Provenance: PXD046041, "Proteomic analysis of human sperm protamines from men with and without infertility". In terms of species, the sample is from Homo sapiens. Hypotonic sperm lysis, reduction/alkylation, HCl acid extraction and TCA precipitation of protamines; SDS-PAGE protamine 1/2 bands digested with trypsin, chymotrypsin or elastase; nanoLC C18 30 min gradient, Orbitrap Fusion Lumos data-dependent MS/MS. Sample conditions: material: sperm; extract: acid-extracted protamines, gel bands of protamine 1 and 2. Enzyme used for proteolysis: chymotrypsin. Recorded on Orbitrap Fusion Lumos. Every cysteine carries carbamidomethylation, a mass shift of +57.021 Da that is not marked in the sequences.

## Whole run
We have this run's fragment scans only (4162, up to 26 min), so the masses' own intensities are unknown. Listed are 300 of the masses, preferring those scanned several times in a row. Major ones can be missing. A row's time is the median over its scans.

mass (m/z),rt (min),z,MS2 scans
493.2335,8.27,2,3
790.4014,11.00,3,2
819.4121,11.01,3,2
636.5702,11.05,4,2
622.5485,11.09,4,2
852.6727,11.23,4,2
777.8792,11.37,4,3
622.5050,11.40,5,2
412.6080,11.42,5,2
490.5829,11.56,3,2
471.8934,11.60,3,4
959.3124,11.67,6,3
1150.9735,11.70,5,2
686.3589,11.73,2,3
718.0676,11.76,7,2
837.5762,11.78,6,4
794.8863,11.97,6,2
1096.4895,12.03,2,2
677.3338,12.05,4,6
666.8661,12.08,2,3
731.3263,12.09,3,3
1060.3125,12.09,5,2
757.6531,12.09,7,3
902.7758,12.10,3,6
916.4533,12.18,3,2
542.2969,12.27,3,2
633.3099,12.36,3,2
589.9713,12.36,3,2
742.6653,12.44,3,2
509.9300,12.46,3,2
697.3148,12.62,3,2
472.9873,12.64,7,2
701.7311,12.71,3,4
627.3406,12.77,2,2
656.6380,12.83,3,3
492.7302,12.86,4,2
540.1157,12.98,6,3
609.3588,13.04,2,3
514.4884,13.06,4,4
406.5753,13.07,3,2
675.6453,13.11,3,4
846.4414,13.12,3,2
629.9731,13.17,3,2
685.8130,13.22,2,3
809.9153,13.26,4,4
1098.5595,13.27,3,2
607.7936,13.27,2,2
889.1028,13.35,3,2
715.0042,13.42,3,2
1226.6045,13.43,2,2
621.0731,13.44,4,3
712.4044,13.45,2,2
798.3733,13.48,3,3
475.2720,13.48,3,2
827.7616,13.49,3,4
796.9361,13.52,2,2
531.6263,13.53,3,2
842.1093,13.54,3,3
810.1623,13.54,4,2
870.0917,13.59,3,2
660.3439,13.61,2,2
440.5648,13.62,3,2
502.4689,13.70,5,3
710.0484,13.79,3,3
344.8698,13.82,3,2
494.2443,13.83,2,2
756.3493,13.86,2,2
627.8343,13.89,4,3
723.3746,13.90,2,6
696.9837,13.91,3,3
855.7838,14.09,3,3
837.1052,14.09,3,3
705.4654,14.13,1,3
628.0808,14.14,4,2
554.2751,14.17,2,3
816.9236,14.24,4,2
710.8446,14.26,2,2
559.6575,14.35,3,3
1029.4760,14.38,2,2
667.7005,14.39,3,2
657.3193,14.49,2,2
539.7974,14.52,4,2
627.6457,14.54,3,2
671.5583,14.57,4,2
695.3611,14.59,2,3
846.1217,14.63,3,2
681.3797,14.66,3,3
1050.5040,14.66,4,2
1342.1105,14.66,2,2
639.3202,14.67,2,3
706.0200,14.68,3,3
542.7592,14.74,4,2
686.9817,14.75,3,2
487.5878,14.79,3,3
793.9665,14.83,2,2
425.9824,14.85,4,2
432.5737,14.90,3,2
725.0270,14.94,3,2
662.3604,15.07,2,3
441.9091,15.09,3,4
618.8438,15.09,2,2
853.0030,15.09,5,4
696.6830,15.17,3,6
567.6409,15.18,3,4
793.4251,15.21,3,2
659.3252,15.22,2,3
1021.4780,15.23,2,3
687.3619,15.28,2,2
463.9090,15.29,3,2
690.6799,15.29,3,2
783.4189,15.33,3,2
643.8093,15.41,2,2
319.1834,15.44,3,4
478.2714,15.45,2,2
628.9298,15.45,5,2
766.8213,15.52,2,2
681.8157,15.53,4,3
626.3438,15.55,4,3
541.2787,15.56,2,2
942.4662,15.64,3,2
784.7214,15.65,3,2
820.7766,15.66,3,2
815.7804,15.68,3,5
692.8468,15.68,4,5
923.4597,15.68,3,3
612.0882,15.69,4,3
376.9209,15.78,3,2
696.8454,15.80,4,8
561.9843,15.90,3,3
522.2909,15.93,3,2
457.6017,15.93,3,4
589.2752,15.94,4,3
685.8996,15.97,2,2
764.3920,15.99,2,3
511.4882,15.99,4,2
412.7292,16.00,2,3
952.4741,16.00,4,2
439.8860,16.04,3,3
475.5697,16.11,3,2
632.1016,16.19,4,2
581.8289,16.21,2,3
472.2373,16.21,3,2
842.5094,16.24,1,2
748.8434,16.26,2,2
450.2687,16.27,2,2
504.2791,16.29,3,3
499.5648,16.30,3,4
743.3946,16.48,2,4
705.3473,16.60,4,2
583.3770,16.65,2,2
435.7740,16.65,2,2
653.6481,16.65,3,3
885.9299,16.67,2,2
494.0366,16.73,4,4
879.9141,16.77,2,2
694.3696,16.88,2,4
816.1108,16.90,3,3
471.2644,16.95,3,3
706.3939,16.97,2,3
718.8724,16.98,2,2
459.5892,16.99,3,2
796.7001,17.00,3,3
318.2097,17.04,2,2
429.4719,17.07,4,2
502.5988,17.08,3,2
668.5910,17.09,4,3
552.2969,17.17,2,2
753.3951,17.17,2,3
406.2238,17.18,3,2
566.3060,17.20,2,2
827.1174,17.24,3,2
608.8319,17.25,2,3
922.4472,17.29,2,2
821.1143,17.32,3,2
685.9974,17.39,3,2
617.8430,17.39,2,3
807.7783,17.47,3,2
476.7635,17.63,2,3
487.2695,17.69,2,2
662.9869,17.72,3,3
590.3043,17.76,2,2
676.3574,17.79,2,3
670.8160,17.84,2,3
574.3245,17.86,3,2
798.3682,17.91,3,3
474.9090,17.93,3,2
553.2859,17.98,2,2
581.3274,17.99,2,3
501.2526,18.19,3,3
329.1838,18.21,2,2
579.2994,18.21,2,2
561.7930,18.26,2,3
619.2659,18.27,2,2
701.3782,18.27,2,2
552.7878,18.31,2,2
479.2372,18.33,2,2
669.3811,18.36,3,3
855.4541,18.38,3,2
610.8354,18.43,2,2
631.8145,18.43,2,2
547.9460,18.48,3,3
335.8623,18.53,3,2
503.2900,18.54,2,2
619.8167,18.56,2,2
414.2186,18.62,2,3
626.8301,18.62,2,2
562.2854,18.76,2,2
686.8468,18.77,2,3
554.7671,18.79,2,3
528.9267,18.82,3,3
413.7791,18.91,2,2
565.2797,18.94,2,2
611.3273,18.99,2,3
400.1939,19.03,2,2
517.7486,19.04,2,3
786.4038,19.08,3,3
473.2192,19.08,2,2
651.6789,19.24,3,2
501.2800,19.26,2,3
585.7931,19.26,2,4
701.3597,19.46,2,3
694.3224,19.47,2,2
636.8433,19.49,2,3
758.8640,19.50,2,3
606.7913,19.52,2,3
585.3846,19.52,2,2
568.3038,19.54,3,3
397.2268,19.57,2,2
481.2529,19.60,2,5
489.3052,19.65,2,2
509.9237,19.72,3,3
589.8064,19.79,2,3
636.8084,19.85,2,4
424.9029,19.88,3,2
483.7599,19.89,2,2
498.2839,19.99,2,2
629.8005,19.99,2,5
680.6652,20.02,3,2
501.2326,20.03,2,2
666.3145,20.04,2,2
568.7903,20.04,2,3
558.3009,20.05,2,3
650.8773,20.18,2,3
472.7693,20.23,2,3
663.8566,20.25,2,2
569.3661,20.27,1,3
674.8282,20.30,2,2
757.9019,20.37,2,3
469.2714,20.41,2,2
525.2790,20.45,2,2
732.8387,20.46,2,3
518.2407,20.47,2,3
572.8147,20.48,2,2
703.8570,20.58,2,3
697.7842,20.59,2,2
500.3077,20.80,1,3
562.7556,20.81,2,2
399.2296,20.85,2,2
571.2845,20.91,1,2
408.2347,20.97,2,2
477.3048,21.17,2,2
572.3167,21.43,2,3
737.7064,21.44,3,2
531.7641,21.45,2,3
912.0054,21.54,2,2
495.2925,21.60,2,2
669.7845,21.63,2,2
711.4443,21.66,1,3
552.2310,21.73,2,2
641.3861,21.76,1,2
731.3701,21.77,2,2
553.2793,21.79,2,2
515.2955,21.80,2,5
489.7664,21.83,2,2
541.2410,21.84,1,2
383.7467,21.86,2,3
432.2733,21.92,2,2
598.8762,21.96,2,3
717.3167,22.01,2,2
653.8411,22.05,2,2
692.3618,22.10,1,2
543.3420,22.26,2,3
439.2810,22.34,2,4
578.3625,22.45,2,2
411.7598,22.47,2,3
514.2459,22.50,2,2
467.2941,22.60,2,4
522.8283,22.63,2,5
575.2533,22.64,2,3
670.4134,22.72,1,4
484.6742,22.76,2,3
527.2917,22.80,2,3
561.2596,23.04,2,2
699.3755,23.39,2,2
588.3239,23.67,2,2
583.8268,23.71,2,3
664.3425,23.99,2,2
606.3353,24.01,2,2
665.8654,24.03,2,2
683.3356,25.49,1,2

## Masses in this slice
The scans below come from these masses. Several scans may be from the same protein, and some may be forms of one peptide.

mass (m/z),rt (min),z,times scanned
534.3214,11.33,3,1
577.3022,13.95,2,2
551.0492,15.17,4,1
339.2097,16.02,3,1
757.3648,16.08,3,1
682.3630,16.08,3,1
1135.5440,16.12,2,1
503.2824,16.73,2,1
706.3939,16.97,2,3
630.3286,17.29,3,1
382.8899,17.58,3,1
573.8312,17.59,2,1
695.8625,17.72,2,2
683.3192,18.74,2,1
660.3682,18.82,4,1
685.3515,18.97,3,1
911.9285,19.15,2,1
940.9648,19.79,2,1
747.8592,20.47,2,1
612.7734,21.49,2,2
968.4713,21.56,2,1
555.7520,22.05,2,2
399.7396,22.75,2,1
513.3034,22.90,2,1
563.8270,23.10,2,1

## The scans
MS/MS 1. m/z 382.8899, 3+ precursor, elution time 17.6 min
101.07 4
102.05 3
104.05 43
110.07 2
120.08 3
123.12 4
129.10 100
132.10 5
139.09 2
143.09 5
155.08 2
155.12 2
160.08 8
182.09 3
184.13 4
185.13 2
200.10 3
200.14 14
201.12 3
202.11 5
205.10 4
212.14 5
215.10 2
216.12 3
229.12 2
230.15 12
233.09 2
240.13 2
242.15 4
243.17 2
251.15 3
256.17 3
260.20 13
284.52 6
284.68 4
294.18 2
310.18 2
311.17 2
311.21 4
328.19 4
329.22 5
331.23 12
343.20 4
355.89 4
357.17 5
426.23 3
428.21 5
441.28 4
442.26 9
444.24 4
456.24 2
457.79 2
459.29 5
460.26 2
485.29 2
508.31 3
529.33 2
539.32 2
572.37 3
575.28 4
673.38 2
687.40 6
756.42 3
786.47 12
Peak identities: 132.10 [y1] | 260.20 [y2] | 331.23 [y3] | 459.29 [y4] | 230.15 [y4++] | 572.37 [y5] | 687.40 [y6] | 786.47 [y7] | 457.79 [y8++] | 508.31 [y9++] | 233.09 [b2] | 460.26 [b4] | 575.28 [b5] | 243.17 [y2-NH3] | 441.28 [y4-H2O] | 442.26 [y4-NH3] | 205.10 [a2] | 311.21 [int(TKV-H2O)] | 329.22 [int(TKV)] | 343.20 [int(KVD)] | 357.17 [int(DLQ)] | 428.21 [int(DLQA)] | 444.24 [int(TKVD)] | 456.24 [int(VDLQ)] | 101.07 [imm Q] | 104.05 [imm M]
Likeliest peptide: MTKVDLQAKL, 99%

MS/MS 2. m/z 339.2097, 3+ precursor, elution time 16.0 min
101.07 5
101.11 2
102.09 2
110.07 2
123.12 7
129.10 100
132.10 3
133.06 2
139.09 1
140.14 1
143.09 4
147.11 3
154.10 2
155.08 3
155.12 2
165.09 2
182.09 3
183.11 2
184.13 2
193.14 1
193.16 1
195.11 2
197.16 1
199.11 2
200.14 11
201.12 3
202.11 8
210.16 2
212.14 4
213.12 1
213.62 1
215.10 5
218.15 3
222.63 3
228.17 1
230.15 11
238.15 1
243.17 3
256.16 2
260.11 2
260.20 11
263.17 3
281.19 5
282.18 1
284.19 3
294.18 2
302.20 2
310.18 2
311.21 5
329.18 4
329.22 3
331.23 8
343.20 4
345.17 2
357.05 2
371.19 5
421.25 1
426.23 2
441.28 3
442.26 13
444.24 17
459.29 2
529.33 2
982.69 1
Relative to scan 1, the neutral mass is about 131.04 Da lighter. The peaks in common include scan 1's y1, y2, y3 and y4. Shifted by that mass: scan 1's b4 to 329.22 (b3 here), b5 to 444.24 (b4 here).
Peak identities: 132.10 [y1] | 260.20 [y2] | 331.23 [y3] | 459.29 [y4] | 230.15 [b2] | 329.22 [b3] | 444.24 [b4] | 222.63 [b4++] | 343.20 [b6++] | 243.17 [y2-NH3] | 441.28 [y4-H2O] | 442.26 [y4-NH3] | 212.14 [b2-H2O] | 213.12 [b2-NH3] | 311.21 [b3-H2O] | 426.23 [b4-H2O] | 213.62 [b4-H2O++] | 101.07 [imm Q] | 101.11 [imm K]
Likeliest peptide: TKVDLQAKL, 99%

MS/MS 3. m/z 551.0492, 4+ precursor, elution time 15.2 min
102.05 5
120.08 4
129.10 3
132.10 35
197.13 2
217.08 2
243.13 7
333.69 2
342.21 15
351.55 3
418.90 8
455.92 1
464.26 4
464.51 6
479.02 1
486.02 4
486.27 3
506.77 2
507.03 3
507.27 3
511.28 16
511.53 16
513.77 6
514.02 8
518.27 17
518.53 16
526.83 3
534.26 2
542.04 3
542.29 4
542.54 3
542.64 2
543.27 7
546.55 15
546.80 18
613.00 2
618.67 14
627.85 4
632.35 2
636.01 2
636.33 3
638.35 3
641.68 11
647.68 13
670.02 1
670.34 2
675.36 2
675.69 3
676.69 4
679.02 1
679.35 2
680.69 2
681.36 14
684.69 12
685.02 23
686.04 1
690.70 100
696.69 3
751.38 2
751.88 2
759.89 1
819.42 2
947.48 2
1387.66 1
Peak identities: 132.10 [y1] | 819.42 [y7] | 947.48 [y8] | 759.89 [y13++] | 342.21 [b5++] | 526.83 [b8++] | 351.55 [b8+++] | 627.85 [b10++] | 418.90 [b10+++] | 542.64 [b13+++] | 618.67 [b15+++] | 647.68 [b16+++] | 690.70 [b17+++] | 243.13 [y2-H2O] | 751.38 [y13-NH3++] | 333.69 [b5-NH3++] | 546.55 [p-H2O++++] | 546.80 [p-NH3++++] | 217.08 [int(SE)] | 102.05 [imm E] | 751.88 [y13-NH3++ isotope]
Likeliest peptide: RRRVDQLKSDQSRLDSEL, 90%

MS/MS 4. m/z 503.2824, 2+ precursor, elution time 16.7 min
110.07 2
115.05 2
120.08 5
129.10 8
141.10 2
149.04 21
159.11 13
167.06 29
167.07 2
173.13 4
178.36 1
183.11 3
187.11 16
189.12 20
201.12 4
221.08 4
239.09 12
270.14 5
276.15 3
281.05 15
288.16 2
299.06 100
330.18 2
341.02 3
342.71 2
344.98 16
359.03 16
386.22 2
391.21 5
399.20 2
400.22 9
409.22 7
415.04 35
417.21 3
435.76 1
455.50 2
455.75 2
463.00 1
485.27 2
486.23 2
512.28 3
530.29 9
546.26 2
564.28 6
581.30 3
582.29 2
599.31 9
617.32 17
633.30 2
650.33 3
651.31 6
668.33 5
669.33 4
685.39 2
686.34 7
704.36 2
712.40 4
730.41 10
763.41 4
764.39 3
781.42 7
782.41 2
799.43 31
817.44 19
Peak identities: 189.12 [y2] | 276.15 [y3] | 115.05 [b2] | 330.18 [b4] | 417.21 [b5] | 530.29 [b6] | 617.32 [b7] | 730.41 [b8] | 817.44 [b9] | 409.22 [b9++] | 399.20 [b5-H2O] | 512.28 [b6-H2O] | 599.31 [b7-H2O] | 712.40 [b8-H2O] | 799.43 [b9-H2O] | 400.22 [b9-H2O++] | 270.14 [int(SIS-H2O)] | 288.16 [int(SIS)]
Likeliest peptide: GGSKSISISVA, 80% / SNKSISISVA, 15%

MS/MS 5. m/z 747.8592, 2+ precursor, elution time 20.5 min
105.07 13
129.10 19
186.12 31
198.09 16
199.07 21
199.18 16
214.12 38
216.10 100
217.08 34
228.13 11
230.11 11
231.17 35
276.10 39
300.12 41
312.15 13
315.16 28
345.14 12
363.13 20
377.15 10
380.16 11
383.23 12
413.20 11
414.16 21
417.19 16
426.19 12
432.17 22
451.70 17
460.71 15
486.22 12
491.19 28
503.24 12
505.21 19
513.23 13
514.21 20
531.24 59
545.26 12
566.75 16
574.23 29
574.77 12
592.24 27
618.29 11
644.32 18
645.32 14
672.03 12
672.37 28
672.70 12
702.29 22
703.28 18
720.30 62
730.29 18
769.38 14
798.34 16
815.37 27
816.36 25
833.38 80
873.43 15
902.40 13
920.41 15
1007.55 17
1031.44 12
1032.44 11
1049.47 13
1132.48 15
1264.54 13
Peak identities: 231.17 [y2] | 216.10 [b2] | 363.13 [b3] | 491.19 [b4] | 592.24 [b5] | 720.30 [b6] | 833.38 [b7] | 920.41 [b8] | 1049.47 [b9] | 1264.54 [b11] | 644.32 [y6-H2O] | 645.32 [y6-NH3] | 198.09 [b2-H2O] | 199.07 [b2-NH3] | 574.23 [b5-H2O] | 702.29 [b6-H2O] | 703.28 [b6-NH3] | 815.37 [b7-H2O] | 816.36 [b7-NH3] | 902.40 [b8-H2O] | 1031.44 [b9-H2O] | 1032.44 [b9-NH3] | 1132.48 [b10-H2O] | 186.12 [int(NV-CO)] | 214.12 [int(NV)] | 217.08 [int(SE)] | 230.11 [int(QT)] | 276.10 [int(QM(+15.99))] | 315.16 [int(TNV)] | 345.14 [int(ETN)] | 377.15 [int(M(+15.99)QT)] | 432.17 [int(SETN)] | 505.21 [int(QM(+15.99)QT)]
Likeliest peptide: SQM(+15.99)QTQISETNVI, 99%

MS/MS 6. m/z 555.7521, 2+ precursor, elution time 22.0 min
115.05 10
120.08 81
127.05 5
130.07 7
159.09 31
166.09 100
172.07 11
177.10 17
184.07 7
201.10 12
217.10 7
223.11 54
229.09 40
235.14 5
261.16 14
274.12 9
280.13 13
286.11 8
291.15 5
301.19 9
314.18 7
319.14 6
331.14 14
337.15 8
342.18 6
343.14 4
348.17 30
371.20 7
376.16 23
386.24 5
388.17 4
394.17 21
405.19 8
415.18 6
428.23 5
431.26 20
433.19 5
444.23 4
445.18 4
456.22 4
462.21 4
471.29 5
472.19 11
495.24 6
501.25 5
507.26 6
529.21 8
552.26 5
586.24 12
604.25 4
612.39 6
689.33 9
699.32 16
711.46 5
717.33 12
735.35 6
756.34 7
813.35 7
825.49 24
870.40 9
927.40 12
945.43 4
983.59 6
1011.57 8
Peak identities: 166.09 [y1] | 223.11 [y2] | 280.13 [y3] | 337.15 [y4] | 394.17 [y5] | 507.26 [y6] | 735.35 [y10] | 115.05 [b2] | 172.07 [b3] | 229.09 [b4] | 376.16 [b5] | 433.19 [b6] | 717.33 [b10] | 319.14 [y4-H2O] | 415.18 [b6-H2O] | 472.19 [b7-H2O] | 529.21 [b8-H2O] | 586.24 [b9-H2O] | 699.32 [b10-H2O] | 756.34 [b11-H2O] | 927.40 [b14-H2O] | 201.10 [a4] | 348.17 [a5] | 405.19 [a6] | 689.33 [a10] | 120.08 [imm F]
Likeliest peptide: GGGGFGGGGIGGGGF, 99%

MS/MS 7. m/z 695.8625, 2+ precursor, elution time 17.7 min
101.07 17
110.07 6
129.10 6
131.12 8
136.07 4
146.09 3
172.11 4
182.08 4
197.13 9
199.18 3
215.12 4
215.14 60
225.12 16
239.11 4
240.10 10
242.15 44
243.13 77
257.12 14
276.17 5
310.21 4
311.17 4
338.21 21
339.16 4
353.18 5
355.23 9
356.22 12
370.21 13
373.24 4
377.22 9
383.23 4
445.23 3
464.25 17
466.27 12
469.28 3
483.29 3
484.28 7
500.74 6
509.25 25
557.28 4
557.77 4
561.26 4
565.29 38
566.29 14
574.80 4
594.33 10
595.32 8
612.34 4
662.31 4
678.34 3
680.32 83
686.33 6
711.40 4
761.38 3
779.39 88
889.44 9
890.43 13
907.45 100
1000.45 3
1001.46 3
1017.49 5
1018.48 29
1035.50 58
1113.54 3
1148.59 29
Peak identities: 276.17 [y2] | 377.22 [y3] | 464.25 [y4] | 565.29 [y5] | 680.32 [y6] | 779.39 [y7] | 907.45 [y8] | 1035.50 [y9] | 1148.59 [y10] | 574.80 [y10++] | 243.13 [b2] | 356.22 [b3] | 484.28 [b4] | 612.34 [b5] | 711.40 [b6] | 662.31 [y6-H2O] | 761.38 [y7-H2O] | 889.44 [y8-H2O] | 890.43 [y8-NH3] | 445.23 [y8-H2O++] | 1017.49 [y9-H2O] | 1018.48 [y9-NH3] | 509.25 [y9-H2O++] | 566.29 [y10-NH3++] | 225.12 [b2-H2O] | 338.21 [b3-H2O] | 466.27 [b4-H2O] | 594.33 [b5-H2O] | 215.14 [a2] | 242.15 [int(LQ)] | 257.12 [int(QQ)] | 355.23 [int(LLQ)] | 370.21 [int(LQQ)] | 469.28 [int(LQQV)] | 483.29 [int(LLQQ)] | 101.07 [imm Q]
Likeliest peptide: ELLQQVDTSTRT, 99%

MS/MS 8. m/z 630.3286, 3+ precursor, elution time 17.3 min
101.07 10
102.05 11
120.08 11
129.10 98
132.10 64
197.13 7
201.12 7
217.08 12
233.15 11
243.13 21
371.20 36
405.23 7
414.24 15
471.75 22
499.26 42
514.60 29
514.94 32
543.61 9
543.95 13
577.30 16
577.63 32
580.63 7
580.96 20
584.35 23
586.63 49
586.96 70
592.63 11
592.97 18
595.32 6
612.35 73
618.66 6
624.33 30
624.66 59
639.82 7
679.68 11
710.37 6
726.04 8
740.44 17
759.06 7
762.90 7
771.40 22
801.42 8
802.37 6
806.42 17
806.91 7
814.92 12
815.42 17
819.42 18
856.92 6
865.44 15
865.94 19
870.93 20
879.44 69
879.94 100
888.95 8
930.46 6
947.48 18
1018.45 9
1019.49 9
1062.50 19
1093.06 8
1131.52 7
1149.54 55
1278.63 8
Compared with scan 3, the neutral mass is about 312.20 Da lighter. Shared peaks include that scan's y1, y7 and y8. Moved by the same mass, divided by the ion's charge: scan 3's b10++ to 471.75 (b8++ here).
Peak identities: 132.10 [y1] | 819.42 [y7] | 947.48 [y8] | 1062.50 [y9] | 1149.54 [y10] | 371.20 [b3] | 499.26 [b4] | 612.35 [b5] | 740.44 [b6] | 414.24 [b7++] | 471.75 [b8++] | 771.40 [b13++] | 814.92 [b14++] | 879.44 [b15++] | 243.13 [y2-H2O] | 1131.52 [y10-H2O] | 120.08 [b2-NH3++] | 595.32 [b5-NH3] | 405.23 [b7-H2O++] | 762.90 [b13-NH3++] | 870.93 [b15-NH3++] | 584.35 [a5] | 624.33 [p-H2O+++] | 217.08 [int(SE)] | 101.07 [imm Q] | 102.05 [imm E] | 624.66 [p-H2O+++ isotope] | 815.42 [b14++ isotope] | 879.94 [b15++ isotope]
Likeliest peptide: RVDQLKSDQSRLDSEL, 99%

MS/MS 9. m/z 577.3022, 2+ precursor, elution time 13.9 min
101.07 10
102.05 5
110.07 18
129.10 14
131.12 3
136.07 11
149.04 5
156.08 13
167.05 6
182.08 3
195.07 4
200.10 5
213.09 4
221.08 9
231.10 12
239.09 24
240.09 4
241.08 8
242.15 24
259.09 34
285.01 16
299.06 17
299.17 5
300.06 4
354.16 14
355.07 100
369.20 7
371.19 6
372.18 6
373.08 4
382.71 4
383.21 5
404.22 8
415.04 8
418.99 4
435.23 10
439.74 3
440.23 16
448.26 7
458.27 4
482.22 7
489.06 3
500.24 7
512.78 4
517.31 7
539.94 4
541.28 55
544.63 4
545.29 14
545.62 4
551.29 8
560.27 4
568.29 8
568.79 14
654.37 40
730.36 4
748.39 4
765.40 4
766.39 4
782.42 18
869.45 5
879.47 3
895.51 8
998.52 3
Peak identities: 156.08 [y1] | 369.20 [y3] | 440.23 [y4] | 541.28 [y5] | 654.37 [y6] | 782.42 [y7] | 895.51 [y8] | 448.26 [y8++] | 512.78 [y9++] | 259.09 [b2] | 372.18 [b3] | 500.24 [b4] | 998.52 [b9] | 765.40 [y7-NH3] | 382.71 [y7-H2O++] | 383.21 [y7-NH3++] | 439.74 [y8-NH3++] | 241.08 [b2-H2O] | 354.16 [b3-H2O] | 482.22 [b4-H2O] | 102.05 [a1] | 231.10 [a2] | 568.29 [p-H2O++] | 568.79 [p-NH3++] | 242.15 [int(LQ)] | 371.19 [int(ELQ)] | 101.07 [imm Q] | 110.07 [imm H]
Likeliest peptide: EELQITAGRH, 99%

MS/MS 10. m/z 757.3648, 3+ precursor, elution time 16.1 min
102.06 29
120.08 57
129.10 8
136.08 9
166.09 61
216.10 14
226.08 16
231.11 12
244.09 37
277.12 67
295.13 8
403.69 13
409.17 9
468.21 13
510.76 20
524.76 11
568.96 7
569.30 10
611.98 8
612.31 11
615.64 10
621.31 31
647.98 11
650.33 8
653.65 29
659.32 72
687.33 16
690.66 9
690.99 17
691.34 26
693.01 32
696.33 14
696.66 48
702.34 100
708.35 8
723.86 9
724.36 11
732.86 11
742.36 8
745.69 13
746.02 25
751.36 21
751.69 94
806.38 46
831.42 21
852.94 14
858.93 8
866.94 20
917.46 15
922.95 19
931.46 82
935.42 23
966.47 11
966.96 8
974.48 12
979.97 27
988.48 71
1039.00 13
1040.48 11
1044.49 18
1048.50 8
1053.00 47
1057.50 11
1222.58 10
Peak identities: 166.09 [y1] | 295.13 [y2] | 409.17 [y3] | 1222.58 [y10] | 732.86 [y12++] | 806.38 [b6] | 403.69 [b6++] | 935.42 [b7] | 468.21 [b7++] | 1048.50 [b8] | 524.76 [b8++] | 831.42 [b13++] | 866.94 [b14++] | 931.46 [b15++] | 988.48 [b16++] | 1053.00 [b17++] | 277.12 [y2-H2O] | 659.32 [y11-H2O++] | 922.95 [b15-NH3++] | 979.97 [b16-NH3++] | 1044.49 [b17-NH3++] | 751.36 [p-H2O+++] | 751.69 [p-NH3+++] | 216.10 [int(TN)] | 226.08 [int(EN-H2O)] | 244.09 [int(EN)] | 102.06 [imm E] | 120.08 [imm F] | 136.08 [imm Y]
Likeliest peptide: RNKYEDEINKRTNAENEF, 99%

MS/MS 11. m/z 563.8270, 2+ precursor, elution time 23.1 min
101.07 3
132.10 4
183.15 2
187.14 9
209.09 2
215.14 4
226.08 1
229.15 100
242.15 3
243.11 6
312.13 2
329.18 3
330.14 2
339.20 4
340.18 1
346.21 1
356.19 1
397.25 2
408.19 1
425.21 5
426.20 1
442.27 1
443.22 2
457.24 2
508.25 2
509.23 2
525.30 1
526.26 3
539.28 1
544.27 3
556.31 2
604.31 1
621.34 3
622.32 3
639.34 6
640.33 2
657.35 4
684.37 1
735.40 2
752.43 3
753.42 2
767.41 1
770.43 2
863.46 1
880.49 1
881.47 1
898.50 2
Peak identities: 132.10 [y1] | 229.15 [y2] | 215.14 [b2] | 329.18 [b3] | 457.24 [b4] | 544.27 [b5] | 657.35 [b6] | 770.43 [b7] | 898.50 [b8] | 339.20 [y3-H2O] | 340.18 [y3-NH3] | 526.26 [b5-H2O] | 639.34 [b6-H2O] | 640.33 [b6-NH3] | 752.43 [b7-H2O] | 753.42 [b7-NH3] | 880.49 [b8-H2O] | 881.47 [b8-NH3] | 187.14 [a2] | 242.15 [int(LQ)] | 243.11 [int(NQ)] | 312.13 [int(NQS-H2O)] | 330.14 [int(NQS)] | 356.19 [int(INQ)] | 442.27 [int(QSLL)] | 443.22 [int(INQS)] | 101.07 [imm Q]
Likeliest peptide: TINQSLLQPL, 99%

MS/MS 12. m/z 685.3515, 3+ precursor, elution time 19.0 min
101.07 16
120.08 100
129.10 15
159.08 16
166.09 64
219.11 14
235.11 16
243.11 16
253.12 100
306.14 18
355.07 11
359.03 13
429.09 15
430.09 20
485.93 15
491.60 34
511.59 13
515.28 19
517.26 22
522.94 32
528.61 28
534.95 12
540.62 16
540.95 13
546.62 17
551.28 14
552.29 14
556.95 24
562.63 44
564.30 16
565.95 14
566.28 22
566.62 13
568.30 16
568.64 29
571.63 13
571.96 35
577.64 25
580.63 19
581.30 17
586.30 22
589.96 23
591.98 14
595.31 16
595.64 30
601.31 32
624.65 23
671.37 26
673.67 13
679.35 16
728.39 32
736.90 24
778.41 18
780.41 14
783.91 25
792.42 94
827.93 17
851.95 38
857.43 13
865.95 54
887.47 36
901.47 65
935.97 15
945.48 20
Peak identities: 166.09 [y1] | 253.12 [y2] | 671.37 [b11++] | 728.39 [b12++] | 792.42 [b13++] | 865.95 [b14++] | 901.47 [b15++] | 235.11 [y2-H2O] | 306.14 [y3-H2O] | 783.91 [b13-NH3++] | 857.43 [b14-NH3++] | 679.35 [p-H2O+++] | 101.07 [imm Q] | 120.08 [imm F]
Likeliest peptide: SREREQIKSLNNQFASF, 90%

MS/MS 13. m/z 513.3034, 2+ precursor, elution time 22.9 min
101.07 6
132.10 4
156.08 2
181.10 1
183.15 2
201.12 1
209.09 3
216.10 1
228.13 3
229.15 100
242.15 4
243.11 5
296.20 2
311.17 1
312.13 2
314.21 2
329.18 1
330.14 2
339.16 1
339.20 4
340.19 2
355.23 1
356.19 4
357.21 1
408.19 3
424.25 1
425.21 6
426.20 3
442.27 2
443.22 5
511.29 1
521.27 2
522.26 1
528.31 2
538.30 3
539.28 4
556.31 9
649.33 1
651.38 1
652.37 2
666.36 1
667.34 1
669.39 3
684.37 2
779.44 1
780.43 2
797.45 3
Against scan 11, this peptide measures about 101.05 Da lighter. Recurring here: that scan's y1 and y2. Moved by the same mass: that scan's b3 to 228.13 (b2 here), b4 to 356.19 (b3 here), b5 to 443.22 (b4 here), b6 to 556.31 (b5 here), b7 to 669.39 (b6 here).
Peak identities: 132.10 [y1] | 229.15 [y2] | 357.21 [y3] | 228.13 [b2] | 356.19 [b3] | 443.22 [b4] | 556.31 [b5] | 669.39 [b6] | 797.45 [b7] | 339.20 [y3-H2O] | 340.19 [y3-NH3] | 339.16 [b3-NH3] | 425.21 [b4-H2O] | 426.20 [b4-NH3] | 538.30 [b5-H2O] | 539.28 [b5-NH3] | 651.38 [b6-H2O] | 652.37 [b6-NH3] | 779.44 [b7-H2O] | 780.43 [b7-NH3] | 528.31 [a5] | 201.12 [int(SL)] | 216.10 [int(QS)] | 242.15 [int(LQ)] | 243.11 [int(NQ)] | 296.20 [int(SLL-H2O)] | 311.17 [int(QSL-H2O)] | 312.13 [int(NQS-H2O)] | 314.21 [int(SLL)] | 329.18 [int(QSL)] | 330.14 [int(NQS)] | 355.23 [int(LLQ)] | 442.27 [int(QSLL)] | 101.07 [imm Q]
Likeliest peptide: INQSLLQPL, 99%

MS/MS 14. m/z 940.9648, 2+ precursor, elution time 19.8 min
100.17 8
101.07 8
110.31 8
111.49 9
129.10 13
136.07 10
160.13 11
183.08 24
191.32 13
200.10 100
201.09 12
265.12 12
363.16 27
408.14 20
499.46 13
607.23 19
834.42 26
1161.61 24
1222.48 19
Peak identities: 834.42 [y8] | 1161.61 [y11] | 200.10 [b2] | 363.16 [b3] | 607.23 [b5] | 183.08 [b2-NH3] | 201.09 [int(AE)] | 408.14 [int(YED)] | 101.07 [imm Q] | 136.07 [imm Y]
Likeliest peptide: AQYEDIAQKSKAEAESL, 90%

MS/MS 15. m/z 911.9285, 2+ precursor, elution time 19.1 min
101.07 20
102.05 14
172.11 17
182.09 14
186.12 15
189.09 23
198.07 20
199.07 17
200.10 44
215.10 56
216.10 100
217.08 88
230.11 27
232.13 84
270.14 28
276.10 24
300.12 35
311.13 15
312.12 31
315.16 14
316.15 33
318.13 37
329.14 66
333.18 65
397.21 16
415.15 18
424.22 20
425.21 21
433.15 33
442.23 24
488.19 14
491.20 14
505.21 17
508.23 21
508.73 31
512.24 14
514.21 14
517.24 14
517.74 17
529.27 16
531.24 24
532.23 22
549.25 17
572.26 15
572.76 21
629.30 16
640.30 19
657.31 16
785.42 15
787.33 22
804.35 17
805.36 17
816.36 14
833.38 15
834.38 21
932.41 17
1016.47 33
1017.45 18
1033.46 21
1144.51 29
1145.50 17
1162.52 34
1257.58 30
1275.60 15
Peak identities: 232.13 [y2] | 333.18 [y3] | 549.25 [y5] | 200.10 [b2] | 329.14 [b3] | 442.23 [b4] | 529.27 [b5] | 804.35 [b7] | 932.41 [b8] | 1033.46 [b9] | 215.10 [y2-NH3] | 315.16 [y3-H2O] | 316.15 [y3-NH3] | 531.24 [y5-H2O] | 532.23 [y5-NH3] | 182.09 [b2-H2O] | 311.13 [b3-H2O] | 312.12 [b3-NH3] | 424.22 [b4-H2O] | 425.21 [b4-NH3] | 512.24 [b5-NH3] | 640.30 [b6-NH3] | 787.33 [b7-NH3] | 1257.58 [b11-NH3] | 101.07 [a1] | 172.11 [a2] | 189.09 [int(SE-CO)] | 199.07 [int(SE-H2O)] | 216.10 [int(SQ)] | 217.08 [int(SE)] | 230.11 [int(QT)] | 276.10 [int(QM(+15.99))] | 300.12 [int(SET-H2O)] | 318.13 [int(SET)] | 505.21 [int(QM(+15.99)QT)] | 102.05 [imm E] | 805.36 [b7 isotope]
Likeliest peptide: QAELSQM(+15.99)QTQISETNV, 99%

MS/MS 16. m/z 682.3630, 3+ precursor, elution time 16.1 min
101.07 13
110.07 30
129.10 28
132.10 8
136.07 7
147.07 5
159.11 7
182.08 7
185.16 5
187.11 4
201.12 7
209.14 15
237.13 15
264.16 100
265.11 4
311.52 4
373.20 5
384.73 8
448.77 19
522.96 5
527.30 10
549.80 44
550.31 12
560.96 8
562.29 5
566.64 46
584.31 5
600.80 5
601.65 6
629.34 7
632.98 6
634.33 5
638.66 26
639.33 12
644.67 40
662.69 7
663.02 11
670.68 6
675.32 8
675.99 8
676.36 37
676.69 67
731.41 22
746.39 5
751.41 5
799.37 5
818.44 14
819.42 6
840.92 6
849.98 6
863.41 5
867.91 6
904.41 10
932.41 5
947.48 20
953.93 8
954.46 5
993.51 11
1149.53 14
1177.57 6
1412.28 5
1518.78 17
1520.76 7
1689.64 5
Against scan 3, this peptide measures about 156.10 Da lighter. Recurring here: scan 3's y1, y7 and y8. Moved by the same mass, divided by the ion's charge: that scan's b5++ to 264.16 (b4++ here), b8++ to 448.77 (b7++ here), b10++ to 549.80 (b9++ here).
Peak identities: 132.10 [y1] | 819.42 [y7] | 947.48 [y8] | 1149.53 [y10] | 639.33 [y11++] | 1518.78 [y13] | 527.30 [b4] | 264.16 [b4++] | 384.73 [b6++] | 448.77 [b7++] | 549.80 [b9++] | 676.36 [p-H2O+++] | 676.69 [p-NH3+++] | 101.07 [imm Q]
Likeliest peptide: RRVDQLKSDQSRLDSEL, 90%

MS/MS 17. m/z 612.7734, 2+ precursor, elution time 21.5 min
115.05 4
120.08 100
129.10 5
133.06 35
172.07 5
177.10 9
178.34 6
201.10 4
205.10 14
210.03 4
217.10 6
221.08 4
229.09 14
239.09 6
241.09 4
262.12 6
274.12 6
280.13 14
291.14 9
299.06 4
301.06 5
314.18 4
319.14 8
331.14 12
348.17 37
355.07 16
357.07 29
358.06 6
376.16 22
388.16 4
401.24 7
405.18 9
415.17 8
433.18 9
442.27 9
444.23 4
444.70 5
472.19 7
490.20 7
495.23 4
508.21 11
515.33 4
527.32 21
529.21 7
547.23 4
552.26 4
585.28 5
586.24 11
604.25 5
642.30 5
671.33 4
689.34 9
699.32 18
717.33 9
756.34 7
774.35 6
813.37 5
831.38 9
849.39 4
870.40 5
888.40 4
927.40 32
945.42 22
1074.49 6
Against scan 6, the neutral mass is about 114.04 Da heavier. The peaks in common include that scan's b2, b3, b4, b5, b6 and b10. Moved by the same mass: scan 6's y1 to 280.13 (y3 here), y5 to 508.21 (y7 here), y10 to 849.39 (y12 here).
Peak identities: 133.06 [y2] | 280.13 [y3] | 508.21 [y7] | 849.39 [y12] | 115.05 [b2] | 172.07 [b3] | 229.09 [b4] | 376.16 [b5] | 433.18 [b6] | 490.20 [b7] | 547.23 [b8] | 604.25 [b9] | 717.33 [b10] | 774.35 [b11] | 831.38 [b12] | 888.40 [b13] | 945.42 [b14] | 262.12 [y3-H2O] | 319.14 [y4-H2O] | 415.17 [b6-H2O] | 472.19 [b7-H2O] | 529.21 [b8-H2O] | 586.24 [b9-H2O] | 699.32 [b10-H2O] | 756.34 [b11-H2O] | 813.37 [b12-H2O] | 870.40 [b13-H2O] | 927.40 [b14-H2O] | 1074.49 [b15-H2O] | 201.10 [a4] | 348.17 [a5] | 405.18 [a6] | 689.34 [a10] | 177.10 [int(GF-CO)] | 205.10 [int(GF)] | 120.08 [imm F]
Likeliest peptide: GGGGFGGGGIGGGGFGG, 99%

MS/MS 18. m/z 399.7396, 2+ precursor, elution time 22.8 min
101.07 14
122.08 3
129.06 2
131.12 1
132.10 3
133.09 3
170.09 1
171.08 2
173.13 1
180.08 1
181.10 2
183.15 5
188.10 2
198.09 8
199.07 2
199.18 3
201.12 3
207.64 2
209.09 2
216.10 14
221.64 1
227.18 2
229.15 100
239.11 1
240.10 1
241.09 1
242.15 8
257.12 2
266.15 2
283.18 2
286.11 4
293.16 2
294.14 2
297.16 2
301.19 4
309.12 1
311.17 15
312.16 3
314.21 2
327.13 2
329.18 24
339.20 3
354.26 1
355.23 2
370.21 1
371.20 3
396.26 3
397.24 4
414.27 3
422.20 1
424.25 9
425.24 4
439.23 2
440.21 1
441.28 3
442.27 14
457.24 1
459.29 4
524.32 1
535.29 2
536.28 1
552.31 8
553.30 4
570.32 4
Against scan 13, this peptide measures about 227.13 Da lighter. Shared peaks include scan 13's y1 and y2. Moved by the same mass: that scan's b4 to 216.10 (b2 here), b5 to 329.18 (b3 here), b6 to 442.27 (b4 here), b7 to 570.32 (b5 here).
Peak identities: 132.10 [y1] | 229.15 [y2] | 216.10 [b2] | 329.18 [b3] | 442.27 [b4] | 570.32 [b5] | 339.20 [y3-H2O] | 198.09 [b2-H2O] | 199.07 [b2-NH3] | 311.17 [b3-H2O] | 312.16 [b3-NH3] | 424.25 [b4-H2O] | 425.24 [b4-NH3] | 552.31 [b5-H2O] | 553.30 [b5-NH3] | 101.07 [a1] | 188.10 [a2] | 301.19 [a3] | 414.27 [a4] | 173.13 [int(SL-CO)] | 199.18 [int(LL-CO)] | 201.12 [int(SL)] | 227.18 [int(LL)] | 242.15 [int(LQ)] | 314.21 [int(SLL)] | 355.23 [int(LLQ)]
Likeliest peptide: QSLLQPL, 99%

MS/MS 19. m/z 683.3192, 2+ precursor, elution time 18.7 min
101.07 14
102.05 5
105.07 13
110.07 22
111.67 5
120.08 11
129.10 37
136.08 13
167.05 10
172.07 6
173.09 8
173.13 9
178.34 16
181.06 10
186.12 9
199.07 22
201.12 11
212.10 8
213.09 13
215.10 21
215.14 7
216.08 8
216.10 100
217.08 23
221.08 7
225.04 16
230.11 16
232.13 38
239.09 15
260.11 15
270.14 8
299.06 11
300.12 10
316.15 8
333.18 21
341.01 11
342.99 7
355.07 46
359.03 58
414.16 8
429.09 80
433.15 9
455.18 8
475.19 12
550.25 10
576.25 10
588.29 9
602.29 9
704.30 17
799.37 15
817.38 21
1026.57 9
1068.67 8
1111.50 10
Against scan 15, this peptide measures about 457.22 Da lighter. Recurring here: that scan's y2 and y3. Shifted by that mass: scan 15's b8 to 475.19 (b4 here), b9 to 576.25 (b5 here).
Peak identities: 232.13 [y2] | 333.18 [y3] | 216.10 [b2] | 475.19 [b4] | 576.25 [b5] | 704.30 [b6] | 817.38 [b7] | 215.10 [y2-NH3] | 316.15 [y3-NH3] | 199.07 [b2-NH3] | 799.37 [b7-H2O] | 101.07 [imm Q] | 102.05 [imm E]
Likeliest peptide: SQMQTQISETNV, 99%

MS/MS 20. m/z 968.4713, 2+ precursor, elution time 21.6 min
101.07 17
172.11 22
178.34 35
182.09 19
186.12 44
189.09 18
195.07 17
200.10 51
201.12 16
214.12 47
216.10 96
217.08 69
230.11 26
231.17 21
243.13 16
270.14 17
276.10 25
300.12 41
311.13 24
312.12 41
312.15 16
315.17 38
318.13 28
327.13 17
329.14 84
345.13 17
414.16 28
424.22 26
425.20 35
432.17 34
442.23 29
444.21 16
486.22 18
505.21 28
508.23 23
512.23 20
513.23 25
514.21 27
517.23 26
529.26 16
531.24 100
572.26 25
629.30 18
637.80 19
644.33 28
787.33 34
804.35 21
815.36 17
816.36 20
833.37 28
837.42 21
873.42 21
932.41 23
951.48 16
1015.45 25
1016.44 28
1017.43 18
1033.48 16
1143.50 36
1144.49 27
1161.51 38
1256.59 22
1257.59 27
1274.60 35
Compared with scan 15, this peptide measures about 113.09 Da heavier. The peaks in common include scan 15's b2, b3, b4, b5, b7 and b8.
Peak identities: 231.17 [y2] | 200.10 [b2] | 329.14 [b3] | 442.23 [b4] | 529.26 [b5] | 804.35 [b7] | 932.41 [b8] | 1161.51 [b10] | 1274.60 [b11] | 644.33 [y6-H2O] | 182.09 [b2-H2O] | 311.13 [b3-H2O] | 312.12 [b3-NH3] | 424.22 [b4-H2O] | 425.20 [b4-NH3] | 512.23 [b5-NH3] | 787.33 [b7-NH3] | 1015.45 [b9-H2O] | 1016.44 [b9-NH3] | 1143.50 [b10-H2O] | 1144.49 [b10-NH3] | 1256.59 [b11-H2O] | 1257.59 [b11-NH3] | 101.07 [a1] | 172.11 [a2] | 186.12 [int(NV-CO)] | 189.09 [int(SE-CO)] | 201.12 [int(LS)] | 214.12 [int(NV)] | 216.10 [int(SQ)] | 217.08 [int(SE)] | 230.11 [int(QT)] | 243.13 [int(EL)] | 276.10 [int(QM(+15.99))] | 300.12 [int(SET-H2O)] | 315.17 [int(TNV)] | 318.13 [int(SET)] | 432.17 [int(SETN)] | 444.21 [int(ETNV)] | 505.21 [int(QM(+15.99)QT)]
Likeliest peptide: QAELSQM(+15.99)QTQISETNVI, 99%

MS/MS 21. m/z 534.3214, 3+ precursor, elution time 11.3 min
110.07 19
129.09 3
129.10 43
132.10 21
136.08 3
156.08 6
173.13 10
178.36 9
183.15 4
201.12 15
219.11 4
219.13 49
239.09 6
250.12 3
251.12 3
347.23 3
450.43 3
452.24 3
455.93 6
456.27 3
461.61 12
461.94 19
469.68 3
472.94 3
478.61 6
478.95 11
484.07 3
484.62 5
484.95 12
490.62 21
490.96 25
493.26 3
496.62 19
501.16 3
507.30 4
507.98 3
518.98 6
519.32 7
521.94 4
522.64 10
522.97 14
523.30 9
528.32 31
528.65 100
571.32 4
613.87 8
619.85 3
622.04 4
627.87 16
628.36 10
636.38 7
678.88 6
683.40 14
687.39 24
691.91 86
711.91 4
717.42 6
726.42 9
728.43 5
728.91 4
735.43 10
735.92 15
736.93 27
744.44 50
Peak identities: 132.10 [y1] | 219.13 [y2] | 347.23 [y3] | 717.42 [y6] | 687.39 [y11++] | 736.93 [y12++] | 507.30 [b8++] | 571.32 [b9++] | 627.87 [b10++] | 691.91 [b11++] | 735.43 [b12++] | 201.12 [y2-H2O] | 678.88 [y11-NH3++] | 683.40 [b11-NH3++] | 726.42 [b12-H2O++] | 528.32 [p-H2O+++] | 528.65 [p-NH3+++] | 735.92 [b12++ isotope]
Likeliest peptide: KVKSREREQIKSL, 99%

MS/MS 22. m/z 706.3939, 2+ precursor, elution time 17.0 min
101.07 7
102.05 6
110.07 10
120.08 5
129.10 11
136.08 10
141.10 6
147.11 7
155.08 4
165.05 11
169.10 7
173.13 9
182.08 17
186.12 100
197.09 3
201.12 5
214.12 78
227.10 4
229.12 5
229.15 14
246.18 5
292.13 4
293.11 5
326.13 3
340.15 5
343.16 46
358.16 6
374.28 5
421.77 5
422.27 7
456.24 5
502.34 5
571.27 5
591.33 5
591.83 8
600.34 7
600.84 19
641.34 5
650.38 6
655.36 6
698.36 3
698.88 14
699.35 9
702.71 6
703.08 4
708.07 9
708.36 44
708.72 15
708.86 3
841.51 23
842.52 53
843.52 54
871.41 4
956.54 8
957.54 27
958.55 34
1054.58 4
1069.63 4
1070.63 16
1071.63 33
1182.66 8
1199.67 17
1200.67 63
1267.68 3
Peak identities: 147.11 [y1] | 246.18 [y2] | 374.28 [y3] | 502.34 [y4] | 841.51 [y7] | 956.54 [y8] | 1069.63 [y9] | 214.12 [b2] | 343.16 [b3] | 456.24 [b4] | 571.27 [b5] | 129.10 [y1-H2O] | 229.15 [y2-NH3] | 197.09 [b2-NH3] | 326.13 [b3-NH3] | 186.12 [a2] | 340.15 [int(EID-H2O)] | 358.16 [int(EID)] | 101.07 [imm Q] | 102.05 [imm E]
Likeliest peptide: NVEIDPEIQKVK, 99%

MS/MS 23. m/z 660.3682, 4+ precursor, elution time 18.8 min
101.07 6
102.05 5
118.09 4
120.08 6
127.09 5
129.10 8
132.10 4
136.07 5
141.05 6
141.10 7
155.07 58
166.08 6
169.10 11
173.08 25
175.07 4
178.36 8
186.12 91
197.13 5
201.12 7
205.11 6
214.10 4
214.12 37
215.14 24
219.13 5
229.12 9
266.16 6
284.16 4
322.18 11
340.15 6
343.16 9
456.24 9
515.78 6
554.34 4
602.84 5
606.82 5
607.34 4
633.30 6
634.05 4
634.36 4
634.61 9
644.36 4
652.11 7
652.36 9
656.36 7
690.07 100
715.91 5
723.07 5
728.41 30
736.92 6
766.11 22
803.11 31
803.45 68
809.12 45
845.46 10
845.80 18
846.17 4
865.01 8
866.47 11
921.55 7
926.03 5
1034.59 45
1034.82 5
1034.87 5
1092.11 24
Relative to scan 21, the neutral mass is about 1037.50 Da heavier. Recurring here: scan 21's y1, y2 and y12++.
Peak identities: 132.10 [y1] | 219.13 [y2] | 736.92 [y12++] | 865.01 [y14++] | 921.55 [y15++] | 1034.59 [y17++] | 690.07 [y17+++] | 1092.11 [y18++] | 728.41 [y18+++] | 766.11 [y19+++] | 809.12 [y20+++] | 214.12 [b2] | 343.16 [b3] | 456.24 [b4] | 201.12 [y2-H2O] | 186.12 [a2] | 229.12 [int(VE)] | 101.07 [imm Q] | 102.05 [imm E]
Likeliest peptide: NVEIDPEIQKVKSREREQIKSL, 90%

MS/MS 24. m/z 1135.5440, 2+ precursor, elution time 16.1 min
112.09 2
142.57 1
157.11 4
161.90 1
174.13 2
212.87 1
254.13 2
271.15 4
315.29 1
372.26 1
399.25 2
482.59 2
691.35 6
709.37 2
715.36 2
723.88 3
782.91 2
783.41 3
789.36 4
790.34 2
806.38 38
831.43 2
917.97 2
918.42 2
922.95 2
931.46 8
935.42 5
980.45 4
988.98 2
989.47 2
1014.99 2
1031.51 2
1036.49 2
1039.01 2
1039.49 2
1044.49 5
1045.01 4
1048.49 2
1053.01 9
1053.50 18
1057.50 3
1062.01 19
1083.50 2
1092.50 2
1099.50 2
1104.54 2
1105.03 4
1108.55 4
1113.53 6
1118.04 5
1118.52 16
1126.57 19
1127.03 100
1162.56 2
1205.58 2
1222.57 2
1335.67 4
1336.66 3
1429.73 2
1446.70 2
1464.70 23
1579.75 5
The same neutral mass as scan 10, at another charge and at about the same time. Recurring here: scan 10's b6, b7, b8, b13++, b15++, b17++ and y10.
Peak identities: 980.45 [y8] | 1108.55 [y9] | 1222.57 [y10] | 1335.67 [y11] | 1464.70 [y12] | 1579.75 [y13] | 1057.50 [y17++] | 271.15 [b2] | 399.25 [b3] | 691.35 [b5] | 806.38 [b6] | 935.42 [b7] | 1048.49 [b8] | 1162.56 [b9] | 723.88 [b11++] | 831.43 [b13++] | 931.46 [b15++] | 1053.01 [b17++] | 1446.70 [y12-H2O] | 254.13 [b2-NH3] | 789.36 [b6-NH3] | 1429.73 [b11-NH3] | 715.36 [b11-NH3++] | 922.95 [b15-NH3++] | 1044.49 [b17-NH3++] | 1127.03 [p-NH3++] | 112.09 [imm R-NH3] | 1053.50 [b17++ isotope]
Likeliest peptide: RNKYEDEINKRTNAENEF, 99%

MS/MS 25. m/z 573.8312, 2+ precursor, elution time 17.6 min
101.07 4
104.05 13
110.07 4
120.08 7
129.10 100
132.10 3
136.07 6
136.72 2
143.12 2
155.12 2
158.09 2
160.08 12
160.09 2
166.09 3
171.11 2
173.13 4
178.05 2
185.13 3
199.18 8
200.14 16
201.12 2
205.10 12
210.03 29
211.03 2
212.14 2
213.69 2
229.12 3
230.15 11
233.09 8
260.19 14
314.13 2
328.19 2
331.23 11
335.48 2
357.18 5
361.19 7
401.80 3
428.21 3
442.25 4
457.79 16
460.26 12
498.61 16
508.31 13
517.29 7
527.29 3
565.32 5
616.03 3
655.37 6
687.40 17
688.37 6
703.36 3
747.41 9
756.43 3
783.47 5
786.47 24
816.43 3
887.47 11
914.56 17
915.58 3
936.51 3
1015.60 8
The same neutral mass as scan 1, at another charge and at about the same time. The peaks in common include scan 1's b4, y1, y2, y3, y6, y7, y8++ and y9++.
Peak identities: 132.10 [y1] | 260.19 [y2] | 331.23 [y3] | 687.40 [y6] | 786.47 [y7] | 914.56 [y8] | 457.79 [y8++] | 1015.60 [y9] | 508.31 [y9++] | 233.09 [b2] | 361.19 [b3] | 460.26 [b4] | 688.37 [b6] | 816.43 [b7] | 887.47 [b8] | 442.25 [b4-H2O] | 205.10 [a2] | 565.32 [p-NH3++] | 328.19 [int(QAK)] | 357.18 [int(DLQ)] | 428.21 [int(DLQA)] | 101.07 [imm Q] | 104.05 [imm M]
Likeliest peptide: MTKVDLQAKL, 99%

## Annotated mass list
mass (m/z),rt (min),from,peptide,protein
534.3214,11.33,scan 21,KVKSREREQIKSL,"KRT1 (or a close relative), a contaminant"
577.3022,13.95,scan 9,EELQITAGRH,"KRT1 (or a close relative), a contaminant"
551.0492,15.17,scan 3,RRRVDQLKSDQSRLDSEL,"KRT1 (or a close relative), a contaminant"
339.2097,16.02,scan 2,TKVDLQAKL,"KRT1 (or a close relative), a contaminant"
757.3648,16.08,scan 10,RNKYEDEINKRTNAENEF,"KRT1 (or a close relative), a contaminant"
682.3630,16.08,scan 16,RRVDQLKSDQSRLDSEL,"KRT1 (or a close relative), a contaminant"
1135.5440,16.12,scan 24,RNKYEDEINKRTNAENEF,"KRT1 (or a close relative), a contaminant"
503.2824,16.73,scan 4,GGSKSISISVA (uncertain),"KRT1 (or a close relative), a contaminant, if the peptide is right"
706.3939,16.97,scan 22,NVEIDPEIQKVK,"KRT1 (or a close relative), a contaminant"
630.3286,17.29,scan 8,RVDQLKSDQSRLDSEL,"KRT1 (or a close relative), a contaminant"
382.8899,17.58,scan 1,MTKVDLQAKL,"KRT1 (or a close relative), a contaminant"
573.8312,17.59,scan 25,MTKVDLQAKL,"KRT1 (or a close relative), a contaminant"
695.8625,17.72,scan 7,ELLQQVDTSTRT,"KRT1 (or a close relative), a contaminant"
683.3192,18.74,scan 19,SQMQTQISETNV,"KRT1 (or a close relative), a contaminant"
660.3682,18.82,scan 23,NVEIDPEIQKVKSREREQIKSL,"KRT1 (or a close relative), a contaminant"
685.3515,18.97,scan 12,SREREQIKSLNNQFASF,"KRT1 (or a close relative), a contaminant"
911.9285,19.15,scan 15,QAELSQM(+15.99)QTQISETNV,"KRT1 (or a close relative), a contaminant"
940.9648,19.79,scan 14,AQYEDIAQKSKAEAESL,"KRT1 (or a close relative), a contaminant"
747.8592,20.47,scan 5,SQM(+15.99)QTQISETNVI,"KRT1 (or a close relative), a contaminant"
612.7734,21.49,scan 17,GGGGFGGGGIGGGGFGG,"KRT1 (or a close relative), a contaminant"
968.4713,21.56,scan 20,QAELSQM(+15.99)QTQISETNVI,"KRT1 (or a close relative), a contaminant"
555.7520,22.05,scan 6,GGGGFGGGGIGGGGF,"KRT1 (or a close relative), a contaminant"
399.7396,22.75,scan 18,QSLLQPL,"KRT1 (or a close relative), a contaminant"
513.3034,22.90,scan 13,INQSLLQPL,"KRT1 (or a close relative), a contaminant"
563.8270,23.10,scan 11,TINQSLLQPL,"KRT1 (or a close relative), a contaminant"

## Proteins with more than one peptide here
- Scans 1, 2, 3, 5, 6, 7, 8, 9, 10, 11, 12, 13, 14, 15, 16, 17, 18, 19, 20, 21, 22, 23, 24 and 25: 22 peptides of Keratin, type II cytoskeletal 1 (KRT1, P04264), a common contaminant. These scans cover residues 105-121, 156-194, 213-224, 239-256, 267-284, 296-305, 320-336, 356-372 and 378-387 of its 644 residues. 4 of the peptides could also come from a close relative. Scan 4 may belong here too.